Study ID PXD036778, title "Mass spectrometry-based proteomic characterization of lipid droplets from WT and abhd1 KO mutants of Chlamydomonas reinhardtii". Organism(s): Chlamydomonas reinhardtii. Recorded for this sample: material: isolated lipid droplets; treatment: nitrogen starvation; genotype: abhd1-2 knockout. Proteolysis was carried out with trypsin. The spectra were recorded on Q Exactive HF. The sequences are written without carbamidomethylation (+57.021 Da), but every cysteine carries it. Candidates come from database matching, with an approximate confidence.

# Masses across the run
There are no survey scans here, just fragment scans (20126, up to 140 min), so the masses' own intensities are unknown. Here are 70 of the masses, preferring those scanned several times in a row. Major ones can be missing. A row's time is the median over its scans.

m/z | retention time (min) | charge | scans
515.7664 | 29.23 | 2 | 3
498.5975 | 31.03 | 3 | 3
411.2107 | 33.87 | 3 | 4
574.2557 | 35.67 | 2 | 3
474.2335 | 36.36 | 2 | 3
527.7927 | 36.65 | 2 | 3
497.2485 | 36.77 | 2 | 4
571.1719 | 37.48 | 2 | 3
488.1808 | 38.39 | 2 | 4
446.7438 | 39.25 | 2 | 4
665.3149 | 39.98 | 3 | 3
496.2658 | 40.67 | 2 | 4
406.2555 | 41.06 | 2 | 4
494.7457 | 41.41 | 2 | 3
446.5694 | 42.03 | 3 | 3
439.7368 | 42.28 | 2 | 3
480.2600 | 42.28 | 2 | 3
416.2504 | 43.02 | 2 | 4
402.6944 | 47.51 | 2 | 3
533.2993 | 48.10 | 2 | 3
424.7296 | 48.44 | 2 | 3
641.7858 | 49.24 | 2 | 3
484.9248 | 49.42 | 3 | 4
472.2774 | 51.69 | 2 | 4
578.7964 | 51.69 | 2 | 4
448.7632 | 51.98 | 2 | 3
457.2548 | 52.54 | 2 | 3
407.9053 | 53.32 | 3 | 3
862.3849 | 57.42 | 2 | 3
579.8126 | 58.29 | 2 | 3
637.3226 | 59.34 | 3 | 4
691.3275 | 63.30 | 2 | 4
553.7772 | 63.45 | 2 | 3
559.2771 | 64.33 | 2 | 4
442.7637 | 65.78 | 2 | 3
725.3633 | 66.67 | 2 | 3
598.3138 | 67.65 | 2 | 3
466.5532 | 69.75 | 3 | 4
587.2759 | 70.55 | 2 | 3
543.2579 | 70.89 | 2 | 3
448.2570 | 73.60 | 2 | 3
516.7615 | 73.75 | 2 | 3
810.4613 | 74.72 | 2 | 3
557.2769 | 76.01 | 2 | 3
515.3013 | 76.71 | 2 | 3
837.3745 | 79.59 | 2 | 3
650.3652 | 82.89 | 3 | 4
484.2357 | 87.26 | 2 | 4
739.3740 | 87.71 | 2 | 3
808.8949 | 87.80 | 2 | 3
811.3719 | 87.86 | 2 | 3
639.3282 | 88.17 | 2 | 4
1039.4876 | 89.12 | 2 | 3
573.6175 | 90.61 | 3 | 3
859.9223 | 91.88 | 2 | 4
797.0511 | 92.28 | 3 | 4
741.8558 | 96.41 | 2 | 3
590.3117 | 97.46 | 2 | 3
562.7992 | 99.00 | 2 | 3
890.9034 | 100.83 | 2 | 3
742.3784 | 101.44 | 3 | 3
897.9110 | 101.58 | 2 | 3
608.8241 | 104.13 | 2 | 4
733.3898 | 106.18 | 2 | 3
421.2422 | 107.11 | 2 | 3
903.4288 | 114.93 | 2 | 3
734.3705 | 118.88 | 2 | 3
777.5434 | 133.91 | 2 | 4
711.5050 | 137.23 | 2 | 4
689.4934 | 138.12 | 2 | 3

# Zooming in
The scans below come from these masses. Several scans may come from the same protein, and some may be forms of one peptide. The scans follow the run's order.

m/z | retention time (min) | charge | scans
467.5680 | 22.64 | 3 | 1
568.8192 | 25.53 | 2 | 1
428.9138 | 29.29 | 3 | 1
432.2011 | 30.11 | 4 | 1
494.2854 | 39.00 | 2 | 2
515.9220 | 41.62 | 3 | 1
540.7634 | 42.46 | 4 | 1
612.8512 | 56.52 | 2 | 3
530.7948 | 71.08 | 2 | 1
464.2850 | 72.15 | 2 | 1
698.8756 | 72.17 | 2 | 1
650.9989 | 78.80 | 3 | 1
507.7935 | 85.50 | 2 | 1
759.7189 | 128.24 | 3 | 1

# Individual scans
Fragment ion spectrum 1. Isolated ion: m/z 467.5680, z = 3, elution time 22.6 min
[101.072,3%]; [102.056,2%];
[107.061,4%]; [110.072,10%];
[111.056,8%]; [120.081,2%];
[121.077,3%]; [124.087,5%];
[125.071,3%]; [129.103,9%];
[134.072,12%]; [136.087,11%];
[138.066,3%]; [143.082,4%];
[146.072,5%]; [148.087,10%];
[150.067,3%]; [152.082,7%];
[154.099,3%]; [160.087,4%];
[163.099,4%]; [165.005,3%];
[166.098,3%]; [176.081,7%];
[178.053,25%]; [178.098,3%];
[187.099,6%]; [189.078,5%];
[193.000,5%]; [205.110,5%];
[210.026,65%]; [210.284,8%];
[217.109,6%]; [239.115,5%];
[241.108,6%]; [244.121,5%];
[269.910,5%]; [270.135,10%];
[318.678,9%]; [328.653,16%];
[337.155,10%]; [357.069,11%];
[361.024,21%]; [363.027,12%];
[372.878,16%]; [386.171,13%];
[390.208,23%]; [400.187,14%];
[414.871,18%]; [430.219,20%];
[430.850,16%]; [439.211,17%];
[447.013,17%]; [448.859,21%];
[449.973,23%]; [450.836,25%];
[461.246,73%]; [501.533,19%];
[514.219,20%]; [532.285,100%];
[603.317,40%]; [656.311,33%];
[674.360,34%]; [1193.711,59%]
Best hit: QEQQAAAAAAASQR
Chance of being right: 99%
Annotated peaks:
[101.072,3%] (a1); [102.056,2%] (E immonium);
[107.061,4%] (?); [110.072,10%] (?);
[111.056,8%] (?); [120.081,2%] (?);
[121.077,3%] (?); [124.087,5%] (?);
[125.071,3%] (?); [129.103,9%] (?);
[134.072,12%] (?); [136.087,11%] (?);
[138.066,3%] (?); [143.082,4%] (?);
[146.072,5%] (?); [148.087,10%] (?);
[150.067,3%] (?); [152.082,7%] (?);
[154.099,3%] (?); [160.087,4%] (?);
[163.099,4%] (?); [165.005,3%] (?);
[166.098,3%] (?); [176.081,7%] (?);
[178.053,25%] (?); [178.098,3%] (?);
[187.099,6%] (y3-NH3++); [189.078,5%] (?);
[193.000,5%] (?); [205.110,5%] (?);
[210.026,65%] (?); [210.284,8%] (?);
[217.109,6%] (?); [239.115,5%] (?);
[241.108,6%] (?); [244.121,5%] (?);
[269.910,5%] (?); [270.135,10%] (?);
[318.678,9%] (?); [328.653,16%] (?);
[337.155,10%] (?); [357.069,11%] (?);
[361.024,21%] (?); [363.027,12%] (?);
[372.878,16%] (?); [386.171,13%] (b3);
[390.208,23%] (y3); [400.187,14%] (?);
[414.871,18%] (?); [430.219,20%] (?);
[430.850,16%] (?); [439.211,17%] (?);
[447.013,17%] (?); [448.859,21%] (?);
[449.973,23%] (?); [450.836,25%] (?);
[461.246,73%] (y4); [501.533,19%] (?);
[514.219,20%] (b4); [532.285,100%] (y5);
[603.317,40%] (y6); [656.311,33%] (b6);
[674.360,34%] (y7); [1193.711,59%] (?)

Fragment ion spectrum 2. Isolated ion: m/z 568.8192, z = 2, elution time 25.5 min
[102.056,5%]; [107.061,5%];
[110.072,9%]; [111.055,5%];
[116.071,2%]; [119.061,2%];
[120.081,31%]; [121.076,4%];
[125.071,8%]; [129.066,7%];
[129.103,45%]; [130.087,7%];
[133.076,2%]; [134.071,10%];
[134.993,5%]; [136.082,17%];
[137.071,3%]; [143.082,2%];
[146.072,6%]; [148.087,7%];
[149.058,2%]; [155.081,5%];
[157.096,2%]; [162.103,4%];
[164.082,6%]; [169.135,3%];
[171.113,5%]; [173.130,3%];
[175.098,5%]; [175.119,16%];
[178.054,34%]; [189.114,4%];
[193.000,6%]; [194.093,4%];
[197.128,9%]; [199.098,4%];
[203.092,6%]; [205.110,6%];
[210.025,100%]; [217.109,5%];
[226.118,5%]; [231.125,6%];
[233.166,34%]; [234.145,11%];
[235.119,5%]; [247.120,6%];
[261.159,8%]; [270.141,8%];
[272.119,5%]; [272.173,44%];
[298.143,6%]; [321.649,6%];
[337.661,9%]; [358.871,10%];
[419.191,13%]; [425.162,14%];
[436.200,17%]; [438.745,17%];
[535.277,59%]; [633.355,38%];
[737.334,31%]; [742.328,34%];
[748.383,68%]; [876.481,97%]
Best hit: FIKDQASISK
Chance of being right: 50%
Not ruled out: something unlisted, 50%
Annotated peaks:
[102.056,5%] (?); [107.061,5%] (?);
[110.072,9%] (?); [111.055,5%] (?);
[116.071,2%] (?); [119.061,2%] (?);
[120.081,31%] (F immonium); [121.076,4%] (?);
[125.071,8%] (?); [129.066,7%] (?);
[129.103,45%] (y1-H2O); [130.087,7%] (y1-NH3);
[133.076,2%] (?); [134.071,10%] (?);
[134.993,5%] (?); [136.082,17%] (?);
[137.071,3%] (?); [143.082,2%] (?);
[146.072,6%] (?); [148.087,7%] (?);
[149.058,2%] (?); [155.081,5%] (?);
[157.096,2%] (?); [162.103,4%] (?);
[164.082,6%] (?); [169.135,3%] (?);
[171.113,5%] (?); [173.130,3%] (?);
[175.098,5%] (?); [175.119,16%] (?);
[178.054,34%] (?); [189.114,4%] (?);
[193.000,6%] (?); [194.093,4%] (?);
[197.128,9%] (?); [199.098,4%] (?);
[203.092,6%] (?); [205.110,6%] (?);
[210.025,100%] (?); [217.109,5%] (?);
[226.118,5%] (?); [231.125,6%] (?);
[233.166,34%] (a2); [234.145,11%] (y2);
[235.119,5%] (?); [247.120,6%] (?);
[261.159,8%] (b2); [270.141,8%] (?);
[272.119,5%] (?); [272.173,44%] (?);
[298.143,6%] (?); [321.649,6%] (?);
[337.661,9%] (?); [358.871,10%] (?);
[419.191,13%] (?); [425.162,14%] (?);
[436.200,17%] (?); [438.745,17%] (y8++);
[535.277,59%] (?); [633.355,38%] (y6);
[737.334,31%] (?); [742.328,34%] (?);
[748.383,68%] (y7); [876.481,97%] (y8)

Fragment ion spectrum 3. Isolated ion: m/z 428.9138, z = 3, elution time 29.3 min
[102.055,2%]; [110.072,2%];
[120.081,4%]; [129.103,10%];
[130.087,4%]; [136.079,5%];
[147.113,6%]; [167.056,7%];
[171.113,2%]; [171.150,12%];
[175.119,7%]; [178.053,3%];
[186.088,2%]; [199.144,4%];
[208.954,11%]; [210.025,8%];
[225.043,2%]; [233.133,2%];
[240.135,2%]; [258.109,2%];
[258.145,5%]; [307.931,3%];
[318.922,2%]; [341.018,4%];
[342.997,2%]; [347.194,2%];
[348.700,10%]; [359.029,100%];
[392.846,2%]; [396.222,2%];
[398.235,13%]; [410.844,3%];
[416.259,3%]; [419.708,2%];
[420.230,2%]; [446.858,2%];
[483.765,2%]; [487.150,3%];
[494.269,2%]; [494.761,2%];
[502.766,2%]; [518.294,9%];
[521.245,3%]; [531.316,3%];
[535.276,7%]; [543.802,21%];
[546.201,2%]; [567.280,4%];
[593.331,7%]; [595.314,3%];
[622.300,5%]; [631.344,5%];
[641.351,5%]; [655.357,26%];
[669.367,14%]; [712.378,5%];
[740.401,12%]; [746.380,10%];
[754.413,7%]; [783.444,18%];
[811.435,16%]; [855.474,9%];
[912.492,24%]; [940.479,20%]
Best hit: VVVGIRNEAAEK
Chance of being right: 90%
Annotated peaks:
[102.055,2%] (E immonium); [110.072,2%] (?);
[120.081,4%] (?); [129.103,10%] (y1-H2O);
[130.087,4%] (y1-NH3); [136.079,5%] (?);
[147.113,6%] (y1); [167.056,7%] (?);
[171.113,2%] (?); [171.150,12%] (a2);
[175.119,7%] (?); [178.053,3%] (?);
[186.088,2%] (?); [199.144,4%] (b2);
[208.954,11%] (?); [210.025,8%] (?);
[225.043,2%] (?); [233.133,2%] (?);
[240.135,2%] (?); [258.109,2%] (?);
[258.145,5%] (y2-H2O); [307.931,3%] (?);
[318.922,2%] (?); [341.018,4%] (?);
[342.997,2%] (?); [347.194,2%] (y3);
[348.700,10%] (?); [359.029,100%] (?);
[392.846,2%] (?); [396.222,2%] (?);
[398.235,13%] (?); [410.844,3%] (?);
[416.259,3%] (?); [419.708,2%] (?);
[420.230,2%] (?); [446.858,2%] (?);
[483.765,2%] (?); [487.150,3%] (?);
[494.269,2%] (y9++); [494.761,2%] (?);
[502.766,2%] (?); [518.294,9%] (?);
[521.245,3%] (?); [531.316,3%] (?);
[535.276,7%] (?); [543.802,21%] (y10++);
[546.201,2%] (?); [567.280,4%] (?);
[593.331,7%] (y11++); [595.314,3%] (?);
[622.300,5%] (?); [631.344,5%] (?);
[641.351,5%] (?); [655.357,26%] (?);
[669.367,14%] (?); [712.378,5%] (?);
[740.401,12%] (?); [746.380,10%] (?);
[754.413,7%] (?); [783.444,18%] (?);
[811.435,16%] (?); [855.474,9%] (?);
[912.492,24%] (y8-H2O); [940.479,20%] (?)

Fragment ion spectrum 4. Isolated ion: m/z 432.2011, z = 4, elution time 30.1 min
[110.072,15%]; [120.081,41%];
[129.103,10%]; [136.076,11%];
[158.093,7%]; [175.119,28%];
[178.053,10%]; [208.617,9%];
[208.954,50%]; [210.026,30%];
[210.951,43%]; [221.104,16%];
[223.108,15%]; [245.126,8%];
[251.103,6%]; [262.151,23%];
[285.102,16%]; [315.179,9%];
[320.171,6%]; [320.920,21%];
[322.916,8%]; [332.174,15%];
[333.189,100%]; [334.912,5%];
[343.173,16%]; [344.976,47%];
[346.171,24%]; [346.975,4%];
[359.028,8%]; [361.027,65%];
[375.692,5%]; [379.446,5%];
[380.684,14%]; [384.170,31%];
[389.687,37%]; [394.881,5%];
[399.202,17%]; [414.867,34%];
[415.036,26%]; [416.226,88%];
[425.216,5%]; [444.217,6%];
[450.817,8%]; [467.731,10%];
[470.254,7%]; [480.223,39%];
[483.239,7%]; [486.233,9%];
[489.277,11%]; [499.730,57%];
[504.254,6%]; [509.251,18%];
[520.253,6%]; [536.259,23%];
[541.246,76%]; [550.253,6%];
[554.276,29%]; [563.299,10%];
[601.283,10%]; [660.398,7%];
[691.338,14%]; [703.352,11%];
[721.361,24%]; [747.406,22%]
Best hit: M(ox)HVVAHSYGTFM(ox)ASR
Chance of being right: 99%
Annotated peaks:
[110.072,15%] (H immonium); [120.081,41%] (F immonium);
[129.103,10%] (?); [136.076,11%] (Y immonium);
[158.093,7%] (y1-NH3); [175.119,28%] (y1);
[178.053,10%] (?); [208.617,9%] (?);
[208.954,50%] (?); [210.026,30%] (?);
[210.951,43%] (?); [221.104,16%] (b2-CH4SO);
[223.108,15%] (internal SY-CO); [245.126,8%] (y2-NH3);
[251.103,6%] (internal SY); [262.151,23%] (y2);
[285.102,16%] (b2); [315.179,9%] (y3-H2O);
[320.171,6%] (b3-CH4SO); [320.920,21%] (?);
[322.916,8%] (?); [332.174,15%] (?);
[333.189,100%] (y3); [334.912,5%] (?);
[343.173,16%] (?); [344.976,47%] (?);
[346.171,24%] (b6++); [346.975,4%] (?);
[359.028,8%] (?); [361.027,65%] (?);
[375.692,5%] (?); [379.446,5%] (?);
[380.684,14%] (b7-H2O++); [384.170,31%] (b3);
[389.687,37%] (b7++); [394.881,5%] (?);
[399.202,17%] (?); [414.867,34%] (?);
[415.036,26%] (?); [416.226,88%] (y4-CH4SO);
[425.216,5%] (?); [444.217,6%] (?);
[450.817,8%] (?); [467.731,10%] (?);
[470.254,7%] (?); [480.223,39%] (y4);
[483.239,7%] (b4); [486.233,9%] (?);
[489.277,11%] (?); [499.730,57%] (b9++);
[504.254,6%] (?); [509.251,18%] (?);
[520.253,6%] (?); [536.259,23%] (?);
[541.246,76%] (b10-H2O++); [550.253,6%] (b10++);
[554.276,29%] (b5); [563.299,10%] (?);
[601.283,10%] (?); [660.398,7%] (?);
[691.338,14%] (b6); [703.352,11%] (?);
[721.361,24%] (y7-CH4SO); [747.406,22%] (?)

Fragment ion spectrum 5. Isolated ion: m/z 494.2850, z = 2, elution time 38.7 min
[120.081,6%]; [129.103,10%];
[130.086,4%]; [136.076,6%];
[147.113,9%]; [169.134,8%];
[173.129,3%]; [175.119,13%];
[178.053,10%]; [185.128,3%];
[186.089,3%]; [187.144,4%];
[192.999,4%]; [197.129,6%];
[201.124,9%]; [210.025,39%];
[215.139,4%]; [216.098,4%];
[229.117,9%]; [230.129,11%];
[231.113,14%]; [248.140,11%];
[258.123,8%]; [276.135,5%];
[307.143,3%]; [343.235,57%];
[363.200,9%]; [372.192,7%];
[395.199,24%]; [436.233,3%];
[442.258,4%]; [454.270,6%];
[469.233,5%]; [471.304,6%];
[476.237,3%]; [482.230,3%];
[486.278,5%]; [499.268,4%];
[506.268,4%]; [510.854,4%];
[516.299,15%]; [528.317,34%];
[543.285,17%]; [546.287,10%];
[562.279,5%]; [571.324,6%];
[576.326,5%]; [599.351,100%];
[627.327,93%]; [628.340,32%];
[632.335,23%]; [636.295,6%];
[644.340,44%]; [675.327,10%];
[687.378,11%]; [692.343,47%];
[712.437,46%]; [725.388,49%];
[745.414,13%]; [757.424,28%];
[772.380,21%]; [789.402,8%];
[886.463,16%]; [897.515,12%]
Best hit: QFIAGQPVK
Chance of being right: 99%
Annotated peaks:
[120.081,6%] (F immonium); [129.103,10%] (y1-H2O);
[130.086,4%] (y1-NH3); [136.076,6%] (?);
[147.113,9%] (y1); [169.134,8%] (?);
[173.129,3%] (?); [175.119,13%] (?);
[178.053,10%] (?); [185.128,3%] (?);
[186.089,3%] (?); [187.144,4%] (?);
[192.999,4%] (?); [197.129,6%] (?);
[201.124,9%] (?); [210.025,39%] (?);
[215.139,4%] (?); [216.098,4%] (?);
[229.117,9%] (?); [230.129,11%] (?);
[231.113,14%] (?); [248.140,11%] (a2);
[258.123,8%] (b2-H2O); [276.135,5%] (b2);
[307.143,3%] (?); [343.235,57%] (y3);
[363.200,9%] (?); [372.192,7%] (b3-NH3);
[395.199,24%] (?); [436.233,3%] (?);
[442.258,4%] (?); [454.270,6%] (y4-NH3);
[469.233,5%] (?); [471.304,6%] (?);
[476.237,3%] (?); [482.230,3%] (?);
[486.278,5%] (?); [499.268,4%] (b5-H2O);
[506.268,4%] (?); [510.854,4%] (?);
[516.299,15%] (?); [528.317,34%] (y5);
[543.285,17%] (?); [546.287,10%] (?);
[562.279,5%] (?); [571.324,6%] (?);
[576.326,5%] (?); [599.351,100%] (y6);
[627.327,93%] (b6-H2O); [628.340,32%] (?);
[632.335,23%] (?); [636.295,6%] (?);
[644.340,44%] (?); [675.327,10%] (?);
[687.378,11%] (?); [692.343,47%] (?);
[712.437,46%] (y7); [725.388,49%] (?);
[745.414,13%] (?); [757.424,28%] (?);
[772.380,21%] (?); [789.402,8%] (?);
[886.463,16%] (?); [897.515,12%] (?)

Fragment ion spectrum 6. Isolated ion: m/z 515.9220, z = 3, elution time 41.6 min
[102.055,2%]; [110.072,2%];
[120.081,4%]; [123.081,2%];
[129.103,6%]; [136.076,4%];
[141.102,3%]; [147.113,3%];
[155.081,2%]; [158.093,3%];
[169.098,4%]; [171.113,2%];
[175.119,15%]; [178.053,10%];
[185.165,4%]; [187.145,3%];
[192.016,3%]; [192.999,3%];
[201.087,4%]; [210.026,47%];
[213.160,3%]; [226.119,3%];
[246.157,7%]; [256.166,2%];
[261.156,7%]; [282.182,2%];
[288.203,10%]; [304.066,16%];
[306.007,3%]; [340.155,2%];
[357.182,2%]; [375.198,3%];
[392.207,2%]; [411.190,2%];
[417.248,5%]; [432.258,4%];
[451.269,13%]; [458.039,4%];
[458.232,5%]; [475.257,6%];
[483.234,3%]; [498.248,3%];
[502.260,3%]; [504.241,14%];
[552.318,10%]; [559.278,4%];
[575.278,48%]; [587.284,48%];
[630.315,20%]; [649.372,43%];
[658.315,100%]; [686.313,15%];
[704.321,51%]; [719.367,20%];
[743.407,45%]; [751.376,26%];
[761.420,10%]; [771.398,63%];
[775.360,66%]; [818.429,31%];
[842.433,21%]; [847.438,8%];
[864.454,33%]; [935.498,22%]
Best hit: ARTEEALAEAEEAR
Chance of being right: 99%
Annotated peaks:
[102.055,2%] (E immonium); [110.072,2%] (?);
[120.081,4%] (?); [123.081,2%] (?);
[129.103,6%] (?); [136.076,4%] (?);
[141.102,3%] (?); [147.113,3%] (?);
[155.081,2%] (?); [158.093,3%] (y1-NH3);
[169.098,4%] (?); [171.113,2%] (?);
[175.119,15%] (y1); [178.053,10%] (?);
[185.165,4%] (?); [187.145,3%] (?);
[192.016,3%] (?); [192.999,3%] (?);
[201.087,4%] (internal EA); [210.026,47%] (?);
[213.160,3%] (?); [226.119,3%] (?);
[246.157,7%] (y2); [256.166,2%] (internal ALA);
[261.156,7%] (?); [282.182,2%] (?);
[288.203,10%] (?); [304.066,16%] (?);
[306.007,3%] (?); [340.155,2%] (?);
[357.182,2%] (y3-H2O); [375.198,3%] (y3);
[392.207,2%] (?); [411.190,2%] (?);
[417.248,5%] (?); [432.258,4%] (?);
[451.269,13%] (?); [458.039,4%] (?);
[458.232,5%] (b4); [475.257,6%] (?);
[483.234,3%] (?); [498.248,3%] (?);
[502.260,3%] (?); [504.241,14%] (y4);
[552.318,10%] (?); [559.278,4%] (?);
[575.278,48%] (y5); [587.284,48%] (b5);
[630.315,20%] (?); [649.372,43%] (?);
[658.315,100%] (b6); [686.313,15%] (b13++);
[704.321,51%] (y6); [719.367,20%] (?);
[743.407,45%] (a7); [751.376,26%] (?);
[761.420,10%] (?); [771.398,63%] (b7);
[775.360,66%] (y7); [818.429,31%] (?);
[842.433,21%] (b8); [847.438,8%] (?);
[864.454,33%] (?); [935.498,22%] (?)

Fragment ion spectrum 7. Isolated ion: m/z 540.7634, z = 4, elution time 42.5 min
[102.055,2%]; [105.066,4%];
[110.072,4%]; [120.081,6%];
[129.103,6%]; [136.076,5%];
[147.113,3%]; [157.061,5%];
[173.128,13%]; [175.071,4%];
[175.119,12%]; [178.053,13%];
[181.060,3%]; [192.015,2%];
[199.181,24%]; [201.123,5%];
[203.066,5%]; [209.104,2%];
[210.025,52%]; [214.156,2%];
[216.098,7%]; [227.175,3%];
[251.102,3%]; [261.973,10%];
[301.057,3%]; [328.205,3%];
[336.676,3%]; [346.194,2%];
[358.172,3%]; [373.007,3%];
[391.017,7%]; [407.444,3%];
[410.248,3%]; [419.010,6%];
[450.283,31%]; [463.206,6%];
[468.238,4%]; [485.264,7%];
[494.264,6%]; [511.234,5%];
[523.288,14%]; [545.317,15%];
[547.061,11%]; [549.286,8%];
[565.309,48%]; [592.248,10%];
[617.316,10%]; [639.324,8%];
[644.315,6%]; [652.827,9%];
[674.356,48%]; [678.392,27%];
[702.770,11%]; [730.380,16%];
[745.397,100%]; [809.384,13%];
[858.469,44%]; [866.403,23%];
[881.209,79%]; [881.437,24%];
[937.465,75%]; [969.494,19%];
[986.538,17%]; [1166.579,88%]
Best hit: IISDNDQAHTQGSDIDKFR
Chance of being right: 99%
Annotated peaks:
[102.055,2%] (?); [105.066,4%] (?);
[110.072,4%] (H immonium); [120.081,6%] (F immonium);
[129.103,6%] (?); [136.076,5%] (?);
[147.113,3%] (?); [157.061,5%] (?);
[173.128,13%] (?); [175.071,4%] (?);
[175.119,12%] (y1); [178.053,13%] (?);
[181.060,3%] (?); [192.015,2%] (?);
[199.181,24%] (a2); [201.123,5%] (?);
[203.066,5%] (?); [209.104,2%] (?);
[210.025,52%] (?); [214.156,2%] (?);
[216.098,7%] (?); [227.175,3%] (b2);
[251.102,3%] (?); [261.973,10%] (?);
[301.057,3%] (?); [328.205,3%] (?);
[336.676,3%] (?); [346.194,2%] (?);
[358.172,3%] (?); [373.007,3%] (?);
[391.017,7%] (?); [407.444,3%] (?);
[410.248,3%] (?); [419.010,6%] (?);
[450.283,31%] (y3); [463.206,6%] (?);
[468.238,4%] (?); [485.264,7%] (?);
[494.264,6%] (?); [511.234,5%] (?);
[523.288,14%] (?); [545.317,15%] (?);
[547.061,11%] (?); [549.286,8%] (?);
[565.309,48%] (y4); [592.248,10%] (?);
[617.316,10%] (?); [639.324,8%] (?);
[644.315,6%] (?); [652.827,9%] (?);
[674.356,48%] (?); [678.392,27%] (y5);
[702.770,11%] (?); [730.380,16%] (?);
[745.397,100%] (?); [809.384,13%] (y14++);
[858.469,44%] (?); [866.403,23%] (y15++);
[881.209,79%] (?); [881.437,24%] (?);
[937.465,75%] (y8); [969.494,19%] (?);
[986.538,17%] (?); [1166.579,88%] (y10)

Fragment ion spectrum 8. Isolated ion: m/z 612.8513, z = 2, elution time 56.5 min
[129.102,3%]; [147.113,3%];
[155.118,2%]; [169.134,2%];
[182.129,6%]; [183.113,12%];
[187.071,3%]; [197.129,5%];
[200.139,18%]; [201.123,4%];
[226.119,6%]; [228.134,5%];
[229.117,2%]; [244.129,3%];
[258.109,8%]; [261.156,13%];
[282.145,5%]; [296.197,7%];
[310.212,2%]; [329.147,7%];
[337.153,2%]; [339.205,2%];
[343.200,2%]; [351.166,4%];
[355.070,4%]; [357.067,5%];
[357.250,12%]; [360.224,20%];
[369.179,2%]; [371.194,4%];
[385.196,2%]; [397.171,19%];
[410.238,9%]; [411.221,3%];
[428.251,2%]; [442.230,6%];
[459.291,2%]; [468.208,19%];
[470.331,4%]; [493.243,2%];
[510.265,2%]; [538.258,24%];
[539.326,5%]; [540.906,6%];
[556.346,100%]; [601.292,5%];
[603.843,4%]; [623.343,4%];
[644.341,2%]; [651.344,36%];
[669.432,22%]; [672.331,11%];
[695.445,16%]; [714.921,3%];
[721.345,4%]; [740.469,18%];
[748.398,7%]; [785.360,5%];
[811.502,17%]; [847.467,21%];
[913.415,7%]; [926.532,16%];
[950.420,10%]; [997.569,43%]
Best hit: QVADAALPVVNK
Chance of being right: 99%
Annotated peaks:
[129.102,3%] (y1-H2O); [147.113,3%] (y1);
[155.118,2%] (?); [169.134,2%] (internal PV-CO);
[182.129,6%] (?); [183.113,12%] (?);
[187.071,3%] (internal AD); [197.129,5%] (internal PV);
[200.139,18%] (a2); [201.123,4%] (?);
[226.119,6%] (?); [228.134,5%] (b2);
[229.117,2%] (?); [244.129,3%] (y2-NH3);
[258.109,8%] (internal ADA); [261.156,13%] (y2);
[282.145,5%] (b3-NH3); [296.197,7%] (internal PVV);
[310.212,2%] (internal LPV); [329.147,7%] (internal ADAA);
[337.153,2%] (?); [339.205,2%] (?);
[343.200,2%] (y3-NH3); [351.166,4%] (?);
[355.070,4%] (?); [357.067,5%] (?);
[357.250,12%] (?); [360.224,20%] (y3);
[369.179,2%] (?); [371.194,4%] (internal DAAL);
[385.196,2%] (?); [397.171,19%] (b4-NH3);
[410.238,9%] (internal PVVN); [411.221,3%] (?);
[428.251,2%] (?); [442.230,6%] (?);
[459.291,2%] (y4); [468.208,19%] (b5-NH3);
[470.331,4%] (?); [493.243,2%] (?);
[510.265,2%] (?); [538.258,24%] (b6-H2O);
[539.326,5%] (?); [540.906,6%] (?);
[556.346,100%] (y5); [601.292,5%] (?);
[603.843,4%] (p-H2O++); [623.343,4%] (?);
[644.341,2%] (?); [651.344,36%] (b7-H2O);
[669.432,22%] (y6); [672.331,11%] (?);
[695.445,16%] (?); [714.921,3%] (?);
[721.345,4%] (?); [740.469,18%] (y7);
[748.398,7%] (b8-H2O); [785.360,5%] (?);
[811.502,17%] (y8); [847.467,21%] (b9-H2O);
[913.415,7%] (?); [926.532,16%] (y9);
[950.420,10%] (?); [997.569,43%] (y10)

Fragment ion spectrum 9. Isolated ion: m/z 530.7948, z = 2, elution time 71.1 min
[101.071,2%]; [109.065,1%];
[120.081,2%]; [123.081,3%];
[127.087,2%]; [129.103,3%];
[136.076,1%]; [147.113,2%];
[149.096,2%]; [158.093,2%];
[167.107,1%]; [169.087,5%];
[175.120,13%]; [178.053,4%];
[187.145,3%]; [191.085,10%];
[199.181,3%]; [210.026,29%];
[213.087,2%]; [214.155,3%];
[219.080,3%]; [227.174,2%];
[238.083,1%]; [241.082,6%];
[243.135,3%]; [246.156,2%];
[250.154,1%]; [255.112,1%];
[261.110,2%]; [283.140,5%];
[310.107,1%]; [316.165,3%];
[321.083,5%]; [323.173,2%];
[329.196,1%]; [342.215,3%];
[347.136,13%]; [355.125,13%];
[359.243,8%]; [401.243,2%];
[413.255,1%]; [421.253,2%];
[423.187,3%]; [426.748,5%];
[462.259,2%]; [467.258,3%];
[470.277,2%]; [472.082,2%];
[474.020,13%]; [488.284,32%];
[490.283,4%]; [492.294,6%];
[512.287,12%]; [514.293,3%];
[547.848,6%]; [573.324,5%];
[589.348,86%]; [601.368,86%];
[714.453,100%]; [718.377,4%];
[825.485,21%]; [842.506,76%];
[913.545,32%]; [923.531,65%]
Best hit: M(ox)AQILELAR
Chance of being right: 99%
Annotated peaks:
[101.071,2%] (Q immonium); [109.065,1%] (?);
[120.081,2%] (?); [123.081,3%] (?);
[127.087,2%] (?); [129.103,3%] (?);
[136.076,1%] (?); [147.113,2%] (?);
[149.096,2%] (?); [158.093,2%] (y1-NH3);
[167.107,1%] (?); [169.087,5%] (?);
[175.120,13%] (y1); [178.053,4%] (?);
[187.145,3%] (?); [191.085,10%] (a2);
[199.181,3%] (internal IL-CO); [210.026,29%] (?);
[213.087,2%] (?); [214.155,3%] (?);
[219.080,3%] (b2); [227.174,2%] (internal IL);
[238.083,1%] (?); [241.082,6%] (?);
[243.135,3%] (internal LE); [246.156,2%] (y2);
[250.154,1%] (?); [255.112,1%] (?);
[261.110,2%] (?); [283.140,5%] (b3-CH4SO);
[310.107,1%] (?); [316.165,3%] (?);
[321.083,5%] (?); [323.173,2%] (?);
[329.196,1%] (?); [342.215,3%] (y3-NH3);
[347.136,13%] (b3); [355.125,13%] (?);
[359.243,8%] (y3); [401.243,2%] (?);
[413.255,1%] (?); [421.253,2%] (?);
[423.187,3%] (?); [426.748,5%] (?);
[462.259,2%] (?); [467.258,3%] (?);
[470.277,2%] (y4-H2O); [472.082,2%] (?);
[474.020,13%] (?); [488.284,32%] (y4);
[490.283,4%] (?); [492.294,6%] (?);
[512.287,12%] (?); [514.293,3%] (?);
[547.848,6%] (?); [573.324,5%] (?);
[589.348,86%] (?); [601.368,86%] (y5);
[714.453,100%] (y6); [718.377,4%] (?);
[825.485,21%] (y7-NH3); [842.506,76%] (y7);
[913.545,32%] (y8); [923.531,65%] (?)

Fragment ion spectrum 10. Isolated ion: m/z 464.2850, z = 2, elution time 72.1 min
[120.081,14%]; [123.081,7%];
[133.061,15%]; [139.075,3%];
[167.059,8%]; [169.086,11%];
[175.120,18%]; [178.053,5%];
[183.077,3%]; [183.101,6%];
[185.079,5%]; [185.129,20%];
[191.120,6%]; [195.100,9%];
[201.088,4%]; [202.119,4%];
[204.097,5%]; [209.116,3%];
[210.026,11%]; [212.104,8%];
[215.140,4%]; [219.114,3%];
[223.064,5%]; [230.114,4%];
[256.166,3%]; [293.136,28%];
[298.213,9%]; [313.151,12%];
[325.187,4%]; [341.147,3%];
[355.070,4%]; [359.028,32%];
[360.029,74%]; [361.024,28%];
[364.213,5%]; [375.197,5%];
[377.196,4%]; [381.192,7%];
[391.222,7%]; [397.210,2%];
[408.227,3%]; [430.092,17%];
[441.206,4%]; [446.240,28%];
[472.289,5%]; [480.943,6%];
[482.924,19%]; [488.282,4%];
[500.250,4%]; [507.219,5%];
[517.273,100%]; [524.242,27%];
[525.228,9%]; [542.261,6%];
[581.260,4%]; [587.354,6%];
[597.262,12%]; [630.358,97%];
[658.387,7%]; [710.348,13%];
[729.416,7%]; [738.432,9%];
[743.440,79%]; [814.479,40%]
Best hit: LALLAAAER
Chance of being right: 99%
Annotated peaks:
[120.081,14%] (?); [123.081,7%] (?);
[133.061,15%] (?); [139.075,3%] (?);
[167.059,8%] (?); [169.086,11%] (?);
[175.120,18%] (y1); [178.053,5%] (?);
[183.077,3%] (internal AE-H2O); [183.101,6%] (?);
[185.079,5%] (?); [185.129,20%] (b2);
[191.120,6%] (?); [195.100,9%] (?);
[201.088,4%] (internal AE); [202.119,4%] (?);
[204.097,5%] (?); [209.116,3%] (?);
[210.026,11%] (?); [212.104,8%] (?);
[215.140,4%] (?); [219.114,3%] (?);
[223.064,5%] (?); [230.114,4%] (?);
[256.166,3%] (internal LAA); [293.136,28%] (?);
[298.213,9%] (b3); [313.151,12%] (?);
[325.187,4%] (?); [341.147,3%] (?);
[355.070,4%] (?); [359.028,32%] (?);
[360.029,74%] (?); [361.024,28%] (?);
[364.213,5%] (?); [375.197,5%] (y3);
[377.196,4%] (?); [381.192,7%] (?);
[391.222,7%] (?); [397.210,2%] (?);
[408.227,3%] (?); [430.092,17%] (?);
[441.206,4%] (?); [446.240,28%] (y4);
[472.289,5%] (?); [480.943,6%] (?);
[482.924,19%] (?); [488.282,4%] (?);
[500.250,4%] (y5-NH3); [507.219,5%] (?);
[517.273,100%] (y5); [524.242,27%] (?);
[525.228,9%] (?); [542.261,6%] (?);
[581.260,4%] (?); [587.354,6%] (?);
[597.262,12%] (?); [630.358,97%] (y6);
[658.387,7%] (?); [710.348,13%] (?);
[729.416,7%] (?); [738.432,9%] (?);
[743.440,79%] (y7); [814.479,40%] (y8)

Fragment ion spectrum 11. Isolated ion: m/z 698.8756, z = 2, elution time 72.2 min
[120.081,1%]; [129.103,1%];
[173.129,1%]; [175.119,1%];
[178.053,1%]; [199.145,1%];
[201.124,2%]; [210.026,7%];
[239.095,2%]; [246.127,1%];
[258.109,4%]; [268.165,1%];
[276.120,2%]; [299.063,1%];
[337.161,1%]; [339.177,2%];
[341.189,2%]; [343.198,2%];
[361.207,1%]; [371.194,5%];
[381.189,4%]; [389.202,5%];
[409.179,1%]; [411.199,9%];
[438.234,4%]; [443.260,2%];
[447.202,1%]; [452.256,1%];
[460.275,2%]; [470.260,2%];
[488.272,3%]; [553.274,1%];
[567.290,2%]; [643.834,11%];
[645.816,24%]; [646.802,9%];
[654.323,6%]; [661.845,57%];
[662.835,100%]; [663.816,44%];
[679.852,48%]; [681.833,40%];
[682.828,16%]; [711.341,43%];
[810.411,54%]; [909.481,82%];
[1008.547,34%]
Best hit: TSSLVVVGSYTAGR
Chance of being right: 99%
Annotated peaks:
[120.081,1%] (?); [129.103,1%] (?);
[173.129,1%] (?); [175.119,1%] (y1);
[178.053,1%] (?); [199.145,1%] (?);
[201.124,2%] (?); [210.026,7%] (?);
[239.095,2%] (?); [246.127,1%] (?);
[258.109,4%] (b3-H2O); [268.165,1%] (?);
[276.120,2%] (b3); [299.063,1%] (?);
[337.161,1%] (?); [339.177,2%] (?);
[341.189,2%] (?); [343.198,2%] (internal VVGS);
[361.207,1%] (a4); [371.194,5%] (b4-H2O);
[381.189,4%] (?); [389.202,5%] (b4);
[409.179,1%] (?); [411.199,9%] (?);
[438.234,4%] (?); [443.260,2%] (?);
[447.202,1%] (?); [452.256,1%] (?);
[460.275,2%] (a5); [470.260,2%] (b5-H2O);
[488.272,3%] (b5); [553.274,1%] (?);
[567.290,2%] (y5); [643.834,11%] (?);
[645.816,24%] (?); [646.802,9%] (?);
[654.323,6%] (y6); [661.845,57%] (?);
[662.835,100%] (?); [663.816,44%] (?);
[679.852,48%] (?); [681.833,40%] (?);
[682.828,16%] (?); [711.341,43%] (y7);
[810.411,54%] (y8); [909.481,82%] (y9);
[1008.547,34%] (y10)

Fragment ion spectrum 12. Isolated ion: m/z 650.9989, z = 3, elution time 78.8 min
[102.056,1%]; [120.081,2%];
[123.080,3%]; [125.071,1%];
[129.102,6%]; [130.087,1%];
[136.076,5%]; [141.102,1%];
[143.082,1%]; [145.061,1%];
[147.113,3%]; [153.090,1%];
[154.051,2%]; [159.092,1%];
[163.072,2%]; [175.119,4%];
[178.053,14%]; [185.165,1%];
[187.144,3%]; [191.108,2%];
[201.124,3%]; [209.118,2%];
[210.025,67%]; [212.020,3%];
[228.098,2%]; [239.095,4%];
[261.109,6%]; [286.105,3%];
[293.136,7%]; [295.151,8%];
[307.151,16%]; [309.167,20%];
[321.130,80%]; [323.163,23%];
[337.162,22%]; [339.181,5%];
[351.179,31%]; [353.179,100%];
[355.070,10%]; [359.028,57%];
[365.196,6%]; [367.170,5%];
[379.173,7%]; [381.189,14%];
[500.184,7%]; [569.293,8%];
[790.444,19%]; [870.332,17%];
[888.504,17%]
Best hit: unknown

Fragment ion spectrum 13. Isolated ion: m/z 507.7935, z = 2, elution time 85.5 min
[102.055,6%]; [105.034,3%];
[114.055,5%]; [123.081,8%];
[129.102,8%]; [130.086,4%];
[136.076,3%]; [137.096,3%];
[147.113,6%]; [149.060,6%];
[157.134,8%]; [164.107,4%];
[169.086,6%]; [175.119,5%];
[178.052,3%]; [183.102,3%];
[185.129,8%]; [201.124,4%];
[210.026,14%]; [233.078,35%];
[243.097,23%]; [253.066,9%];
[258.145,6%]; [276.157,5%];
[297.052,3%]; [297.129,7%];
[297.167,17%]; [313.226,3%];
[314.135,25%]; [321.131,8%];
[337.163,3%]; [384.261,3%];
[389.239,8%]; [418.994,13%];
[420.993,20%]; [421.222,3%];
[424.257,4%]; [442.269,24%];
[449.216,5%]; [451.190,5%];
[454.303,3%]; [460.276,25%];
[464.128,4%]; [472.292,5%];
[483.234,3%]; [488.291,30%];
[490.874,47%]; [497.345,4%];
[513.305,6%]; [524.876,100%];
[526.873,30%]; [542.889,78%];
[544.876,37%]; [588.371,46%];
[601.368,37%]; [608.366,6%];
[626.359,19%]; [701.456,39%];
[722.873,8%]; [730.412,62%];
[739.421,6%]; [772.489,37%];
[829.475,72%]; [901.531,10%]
Best hit: (ac)-AEALKALEK
Chance of being right: 99%
Annotated peaks:
[102.055,6%] (E immonium); [105.034,3%] (?);
[114.055,5%] (b1); [123.081,8%] (?);
[129.102,8%] (y1-H2O); [130.086,4%] (y1-NH3);
[136.076,3%] (?); [137.096,3%] (?);
[147.113,6%] (y1); [149.060,6%] (?);
[157.134,8%] (?); [164.107,4%] (?);
[169.086,6%] (?); [175.119,5%] (?);
[178.052,3%] (?); [183.102,3%] (?);
[185.129,8%] (?); [201.124,4%] (?);
[210.026,14%] (?); [233.078,35%] (?);
[243.097,23%] (b2); [253.066,9%] (?);
[258.145,6%] (y2-H2O); [276.157,5%] (y2);
[297.052,3%] (?); [297.129,7%] (?);
[297.167,17%] (?); [313.226,3%] (internal ALK);
[314.135,25%] (b3); [321.131,8%] (?);
[337.163,3%] (?); [384.261,3%] (internal ALKA);
[389.239,8%] (y3); [418.994,13%] (?);
[420.993,20%] (?); [421.222,3%] (?);
[424.257,4%] (?); [442.269,24%] (y4-H2O);
[449.216,5%] (?); [451.190,5%] (?);
[454.303,3%] (?); [460.276,25%] (y4);
[464.128,4%] (?); [472.292,5%] (?);
[483.234,3%] (?); [488.291,30%] (?);
[490.874,47%] (?); [497.345,4%] (?);
[513.305,6%] (?); [524.876,100%] (?);
[526.873,30%] (?); [542.889,78%] (?);
[544.876,37%] (?); [588.371,46%] (y5);
[601.368,37%] (?); [608.366,6%] (?);
[626.359,19%] (b6); [701.456,39%] (y6);
[722.873,8%] (?); [730.412,62%] (?);
[739.421,6%] (b7); [772.489,37%] (y7);
[829.475,72%] (?); [901.531,10%] (y8)

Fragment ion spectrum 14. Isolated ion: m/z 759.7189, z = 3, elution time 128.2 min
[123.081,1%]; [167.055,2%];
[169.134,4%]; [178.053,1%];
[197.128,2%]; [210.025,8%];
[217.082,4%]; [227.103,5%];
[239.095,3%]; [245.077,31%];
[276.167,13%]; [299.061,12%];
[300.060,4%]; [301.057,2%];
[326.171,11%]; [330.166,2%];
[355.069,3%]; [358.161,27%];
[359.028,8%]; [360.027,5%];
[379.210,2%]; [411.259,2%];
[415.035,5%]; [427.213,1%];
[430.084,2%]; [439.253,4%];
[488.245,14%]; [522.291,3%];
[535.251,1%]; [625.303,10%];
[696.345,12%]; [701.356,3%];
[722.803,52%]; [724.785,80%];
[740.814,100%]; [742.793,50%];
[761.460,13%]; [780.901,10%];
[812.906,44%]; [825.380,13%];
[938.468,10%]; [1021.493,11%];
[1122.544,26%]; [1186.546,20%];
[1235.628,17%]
Best hit: DELVPVPEVLTM(ox)LEAHPDTR
Chance of being right: 99%
Annotated peaks:
[123.081,1%] (?); [167.055,2%] (?);
[169.134,4%] (?); [178.053,1%] (?);
[197.128,2%] (?); [210.025,8%] (?);
[217.082,4%] (a2); [227.103,5%] (?);
[239.095,3%] (?); [245.077,31%] (b2);
[276.167,13%] (y2); [299.061,12%] (?);
[300.060,4%] (?); [301.057,2%] (?);
[326.171,11%] (internal VPE); [330.166,2%] (a3);
[355.069,3%] (?); [358.161,27%] (b3);
[359.028,8%] (?); [360.027,5%] (?);
[379.210,2%] (?); [411.259,2%] (?);
[415.035,5%] (?); [427.213,1%] (?);
[430.084,2%] (?); [439.253,4%] (internal ELVP);
[488.245,14%] (y4); [522.291,3%] (internal PVPEV);
[535.251,1%] (?); [625.303,10%] (y5);
[696.345,12%] (y6); [701.356,3%] (?);
[722.803,52%] (?); [724.785,80%] (?);
[740.814,100%] (?); [742.793,50%] (?);
[761.460,13%] (?); [780.901,10%] (y14-CH4SO++);
[812.906,44%] (y14++); [825.380,13%] (y7);
[938.468,10%] (y8); [1021.493,11%] (?);
[1122.544,26%] (?); [1186.546,20%] (y10);
[1235.628,17%] (?)

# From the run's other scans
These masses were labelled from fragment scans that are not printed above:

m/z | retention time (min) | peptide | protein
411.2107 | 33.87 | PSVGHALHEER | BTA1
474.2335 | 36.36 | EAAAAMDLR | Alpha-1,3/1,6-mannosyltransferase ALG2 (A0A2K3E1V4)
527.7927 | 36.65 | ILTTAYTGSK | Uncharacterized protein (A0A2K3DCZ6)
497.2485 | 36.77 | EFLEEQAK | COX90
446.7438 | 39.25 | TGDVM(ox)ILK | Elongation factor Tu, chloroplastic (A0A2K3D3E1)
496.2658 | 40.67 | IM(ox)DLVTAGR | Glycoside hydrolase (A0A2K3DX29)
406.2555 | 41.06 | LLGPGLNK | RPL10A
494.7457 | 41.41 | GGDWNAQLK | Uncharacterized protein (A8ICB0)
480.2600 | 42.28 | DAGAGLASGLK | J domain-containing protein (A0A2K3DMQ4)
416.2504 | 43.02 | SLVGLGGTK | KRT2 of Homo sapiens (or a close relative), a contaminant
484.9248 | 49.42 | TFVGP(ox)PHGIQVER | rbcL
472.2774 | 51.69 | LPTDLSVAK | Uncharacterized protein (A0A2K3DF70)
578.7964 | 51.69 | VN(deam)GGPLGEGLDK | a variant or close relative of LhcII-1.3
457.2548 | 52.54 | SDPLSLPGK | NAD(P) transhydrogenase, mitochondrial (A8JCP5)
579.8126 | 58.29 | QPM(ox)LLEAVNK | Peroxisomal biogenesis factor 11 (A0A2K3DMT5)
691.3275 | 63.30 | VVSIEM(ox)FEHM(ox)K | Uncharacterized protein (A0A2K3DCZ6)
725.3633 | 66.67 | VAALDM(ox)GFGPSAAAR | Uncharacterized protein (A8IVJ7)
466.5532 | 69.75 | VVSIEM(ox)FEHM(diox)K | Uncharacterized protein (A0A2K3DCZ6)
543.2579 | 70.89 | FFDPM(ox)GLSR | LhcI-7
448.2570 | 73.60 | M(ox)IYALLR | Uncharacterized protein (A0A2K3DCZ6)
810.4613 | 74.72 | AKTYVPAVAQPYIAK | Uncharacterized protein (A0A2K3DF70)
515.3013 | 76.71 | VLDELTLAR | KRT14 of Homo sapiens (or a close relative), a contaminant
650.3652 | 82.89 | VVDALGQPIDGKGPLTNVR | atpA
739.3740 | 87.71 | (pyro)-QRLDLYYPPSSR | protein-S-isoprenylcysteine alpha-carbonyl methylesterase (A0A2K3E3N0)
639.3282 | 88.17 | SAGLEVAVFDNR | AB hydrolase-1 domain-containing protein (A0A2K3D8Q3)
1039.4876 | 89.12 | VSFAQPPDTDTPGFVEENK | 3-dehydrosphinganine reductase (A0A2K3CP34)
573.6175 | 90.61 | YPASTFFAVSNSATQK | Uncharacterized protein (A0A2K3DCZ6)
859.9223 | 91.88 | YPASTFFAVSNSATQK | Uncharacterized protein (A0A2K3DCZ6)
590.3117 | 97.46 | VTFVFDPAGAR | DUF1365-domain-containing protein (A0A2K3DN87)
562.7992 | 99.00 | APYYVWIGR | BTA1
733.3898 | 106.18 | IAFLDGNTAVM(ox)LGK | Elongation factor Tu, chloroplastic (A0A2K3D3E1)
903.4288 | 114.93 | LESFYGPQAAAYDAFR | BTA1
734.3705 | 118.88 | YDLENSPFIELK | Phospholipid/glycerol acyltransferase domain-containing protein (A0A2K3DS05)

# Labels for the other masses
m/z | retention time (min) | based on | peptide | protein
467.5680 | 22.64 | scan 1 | QEQQAAAAAAASQR | AB hydrolase-1 domain-containing protein (A0A2K3DNW7)
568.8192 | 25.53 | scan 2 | FIKDQASISK (only a guess) | AB hydrolase-1 domain-containing protein (A0A2K3DNW7), if the peptide is right
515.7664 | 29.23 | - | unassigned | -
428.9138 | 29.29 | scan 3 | VVVGIRNEAAEK | Translocon-associated protein subunit alpha (A8JE83)
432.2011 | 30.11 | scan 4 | M(ox)HVVAHSYGTFM(ox)ASR | AB hydrolase-1 domain-containing protein (A0A2K3DNW7)
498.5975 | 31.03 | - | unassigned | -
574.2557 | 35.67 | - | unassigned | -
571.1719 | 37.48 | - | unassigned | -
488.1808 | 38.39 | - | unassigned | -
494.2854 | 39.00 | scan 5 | QFIAGQPVK | Translocon-associated protein subunit alpha (A8JE83)
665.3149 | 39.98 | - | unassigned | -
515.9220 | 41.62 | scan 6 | ARTEEALAEAEEAR | Uncharacterized protein (A0A2K3E2N9)
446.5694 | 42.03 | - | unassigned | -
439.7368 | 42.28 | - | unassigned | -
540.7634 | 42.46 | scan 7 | IISDNDQAHTQGSDIDKFR | CHLREDRAFT_190403
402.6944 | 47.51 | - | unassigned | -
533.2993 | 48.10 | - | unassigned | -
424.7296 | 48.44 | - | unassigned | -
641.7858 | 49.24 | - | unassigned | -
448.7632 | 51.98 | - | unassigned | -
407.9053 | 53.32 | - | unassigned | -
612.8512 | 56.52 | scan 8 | QVADAALPVVNK | Reticulon-like protein (A0A2K3DRI8)
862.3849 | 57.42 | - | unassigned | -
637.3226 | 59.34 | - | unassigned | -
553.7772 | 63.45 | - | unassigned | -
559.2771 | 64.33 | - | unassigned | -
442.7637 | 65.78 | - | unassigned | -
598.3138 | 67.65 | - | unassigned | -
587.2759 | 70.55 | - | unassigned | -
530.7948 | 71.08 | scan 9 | M(ox)AQILELAR | Endonuclease/exonuclease/phosphatase domain-containing protein (A0A2K3DEZ7)
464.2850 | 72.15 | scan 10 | LALLAAAER | Endonuclease/exonuclease/phosphatase domain-containing protein (A0A2K3DEZ7)
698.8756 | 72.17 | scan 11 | TSSLVVVGSYTAGR | Reticulon-like protein (A0A2K3DRI8)
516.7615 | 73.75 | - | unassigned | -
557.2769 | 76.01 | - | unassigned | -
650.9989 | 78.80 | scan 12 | unassigned | -
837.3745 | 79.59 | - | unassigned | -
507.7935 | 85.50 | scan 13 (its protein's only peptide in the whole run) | (ac)-AEALKALEK | Uncharacterized protein (A8JHV4) (rests on one peptide)
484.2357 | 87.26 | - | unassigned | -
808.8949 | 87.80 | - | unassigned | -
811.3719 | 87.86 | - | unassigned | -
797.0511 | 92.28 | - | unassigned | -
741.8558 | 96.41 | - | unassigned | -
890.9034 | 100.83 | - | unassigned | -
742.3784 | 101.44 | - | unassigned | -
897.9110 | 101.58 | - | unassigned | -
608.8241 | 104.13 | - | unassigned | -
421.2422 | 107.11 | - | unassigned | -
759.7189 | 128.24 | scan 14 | DELVPVPEVLTM(ox)LEAHPDTR | AB hydrolase-1 domain-containing protein (A0A2K3DNW7)
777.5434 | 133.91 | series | likely an ethoxylated polymer, one of a series with steps of C2H4O | -
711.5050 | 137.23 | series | likely an ethoxylated polymer, one of a series with steps of C2H4O | -
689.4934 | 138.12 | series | likely an ethoxylated polymer, one of a series with steps of C2H4O | -

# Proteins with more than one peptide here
- Scans 1, 4 and 14: 3 peptides of AB hydrolase-1 domain-containing protein (CHLRE_06g278119v5, A0A2K3DNW7). These scans cover residues 221-234, 317-331 and 416-435 of its 504 residues. Scan 2 may belong here too.
- Scans 3 and 5: 2 peptides of Translocon-associated protein subunit alpha (CHLRE_17g741000v5, A8JE83). These scans cover residues 56-76 of its 244 residues.
- Scans 8 and 11: 2 peptides of Reticulon-like protein (CHLRE_06g308950v5, A0A2K3DRI8). These scans cover residues 99-110 and 126-139 of its 209 residues.
- Scans 9 and 10: 2 peptides of Endonuclease/exonuclease/phosphatase domain-containing protein (CHLRE_09g401145v5, A0A2K3DEZ7). These scans cover residues 168-176 and 306-314 of its 458 residues.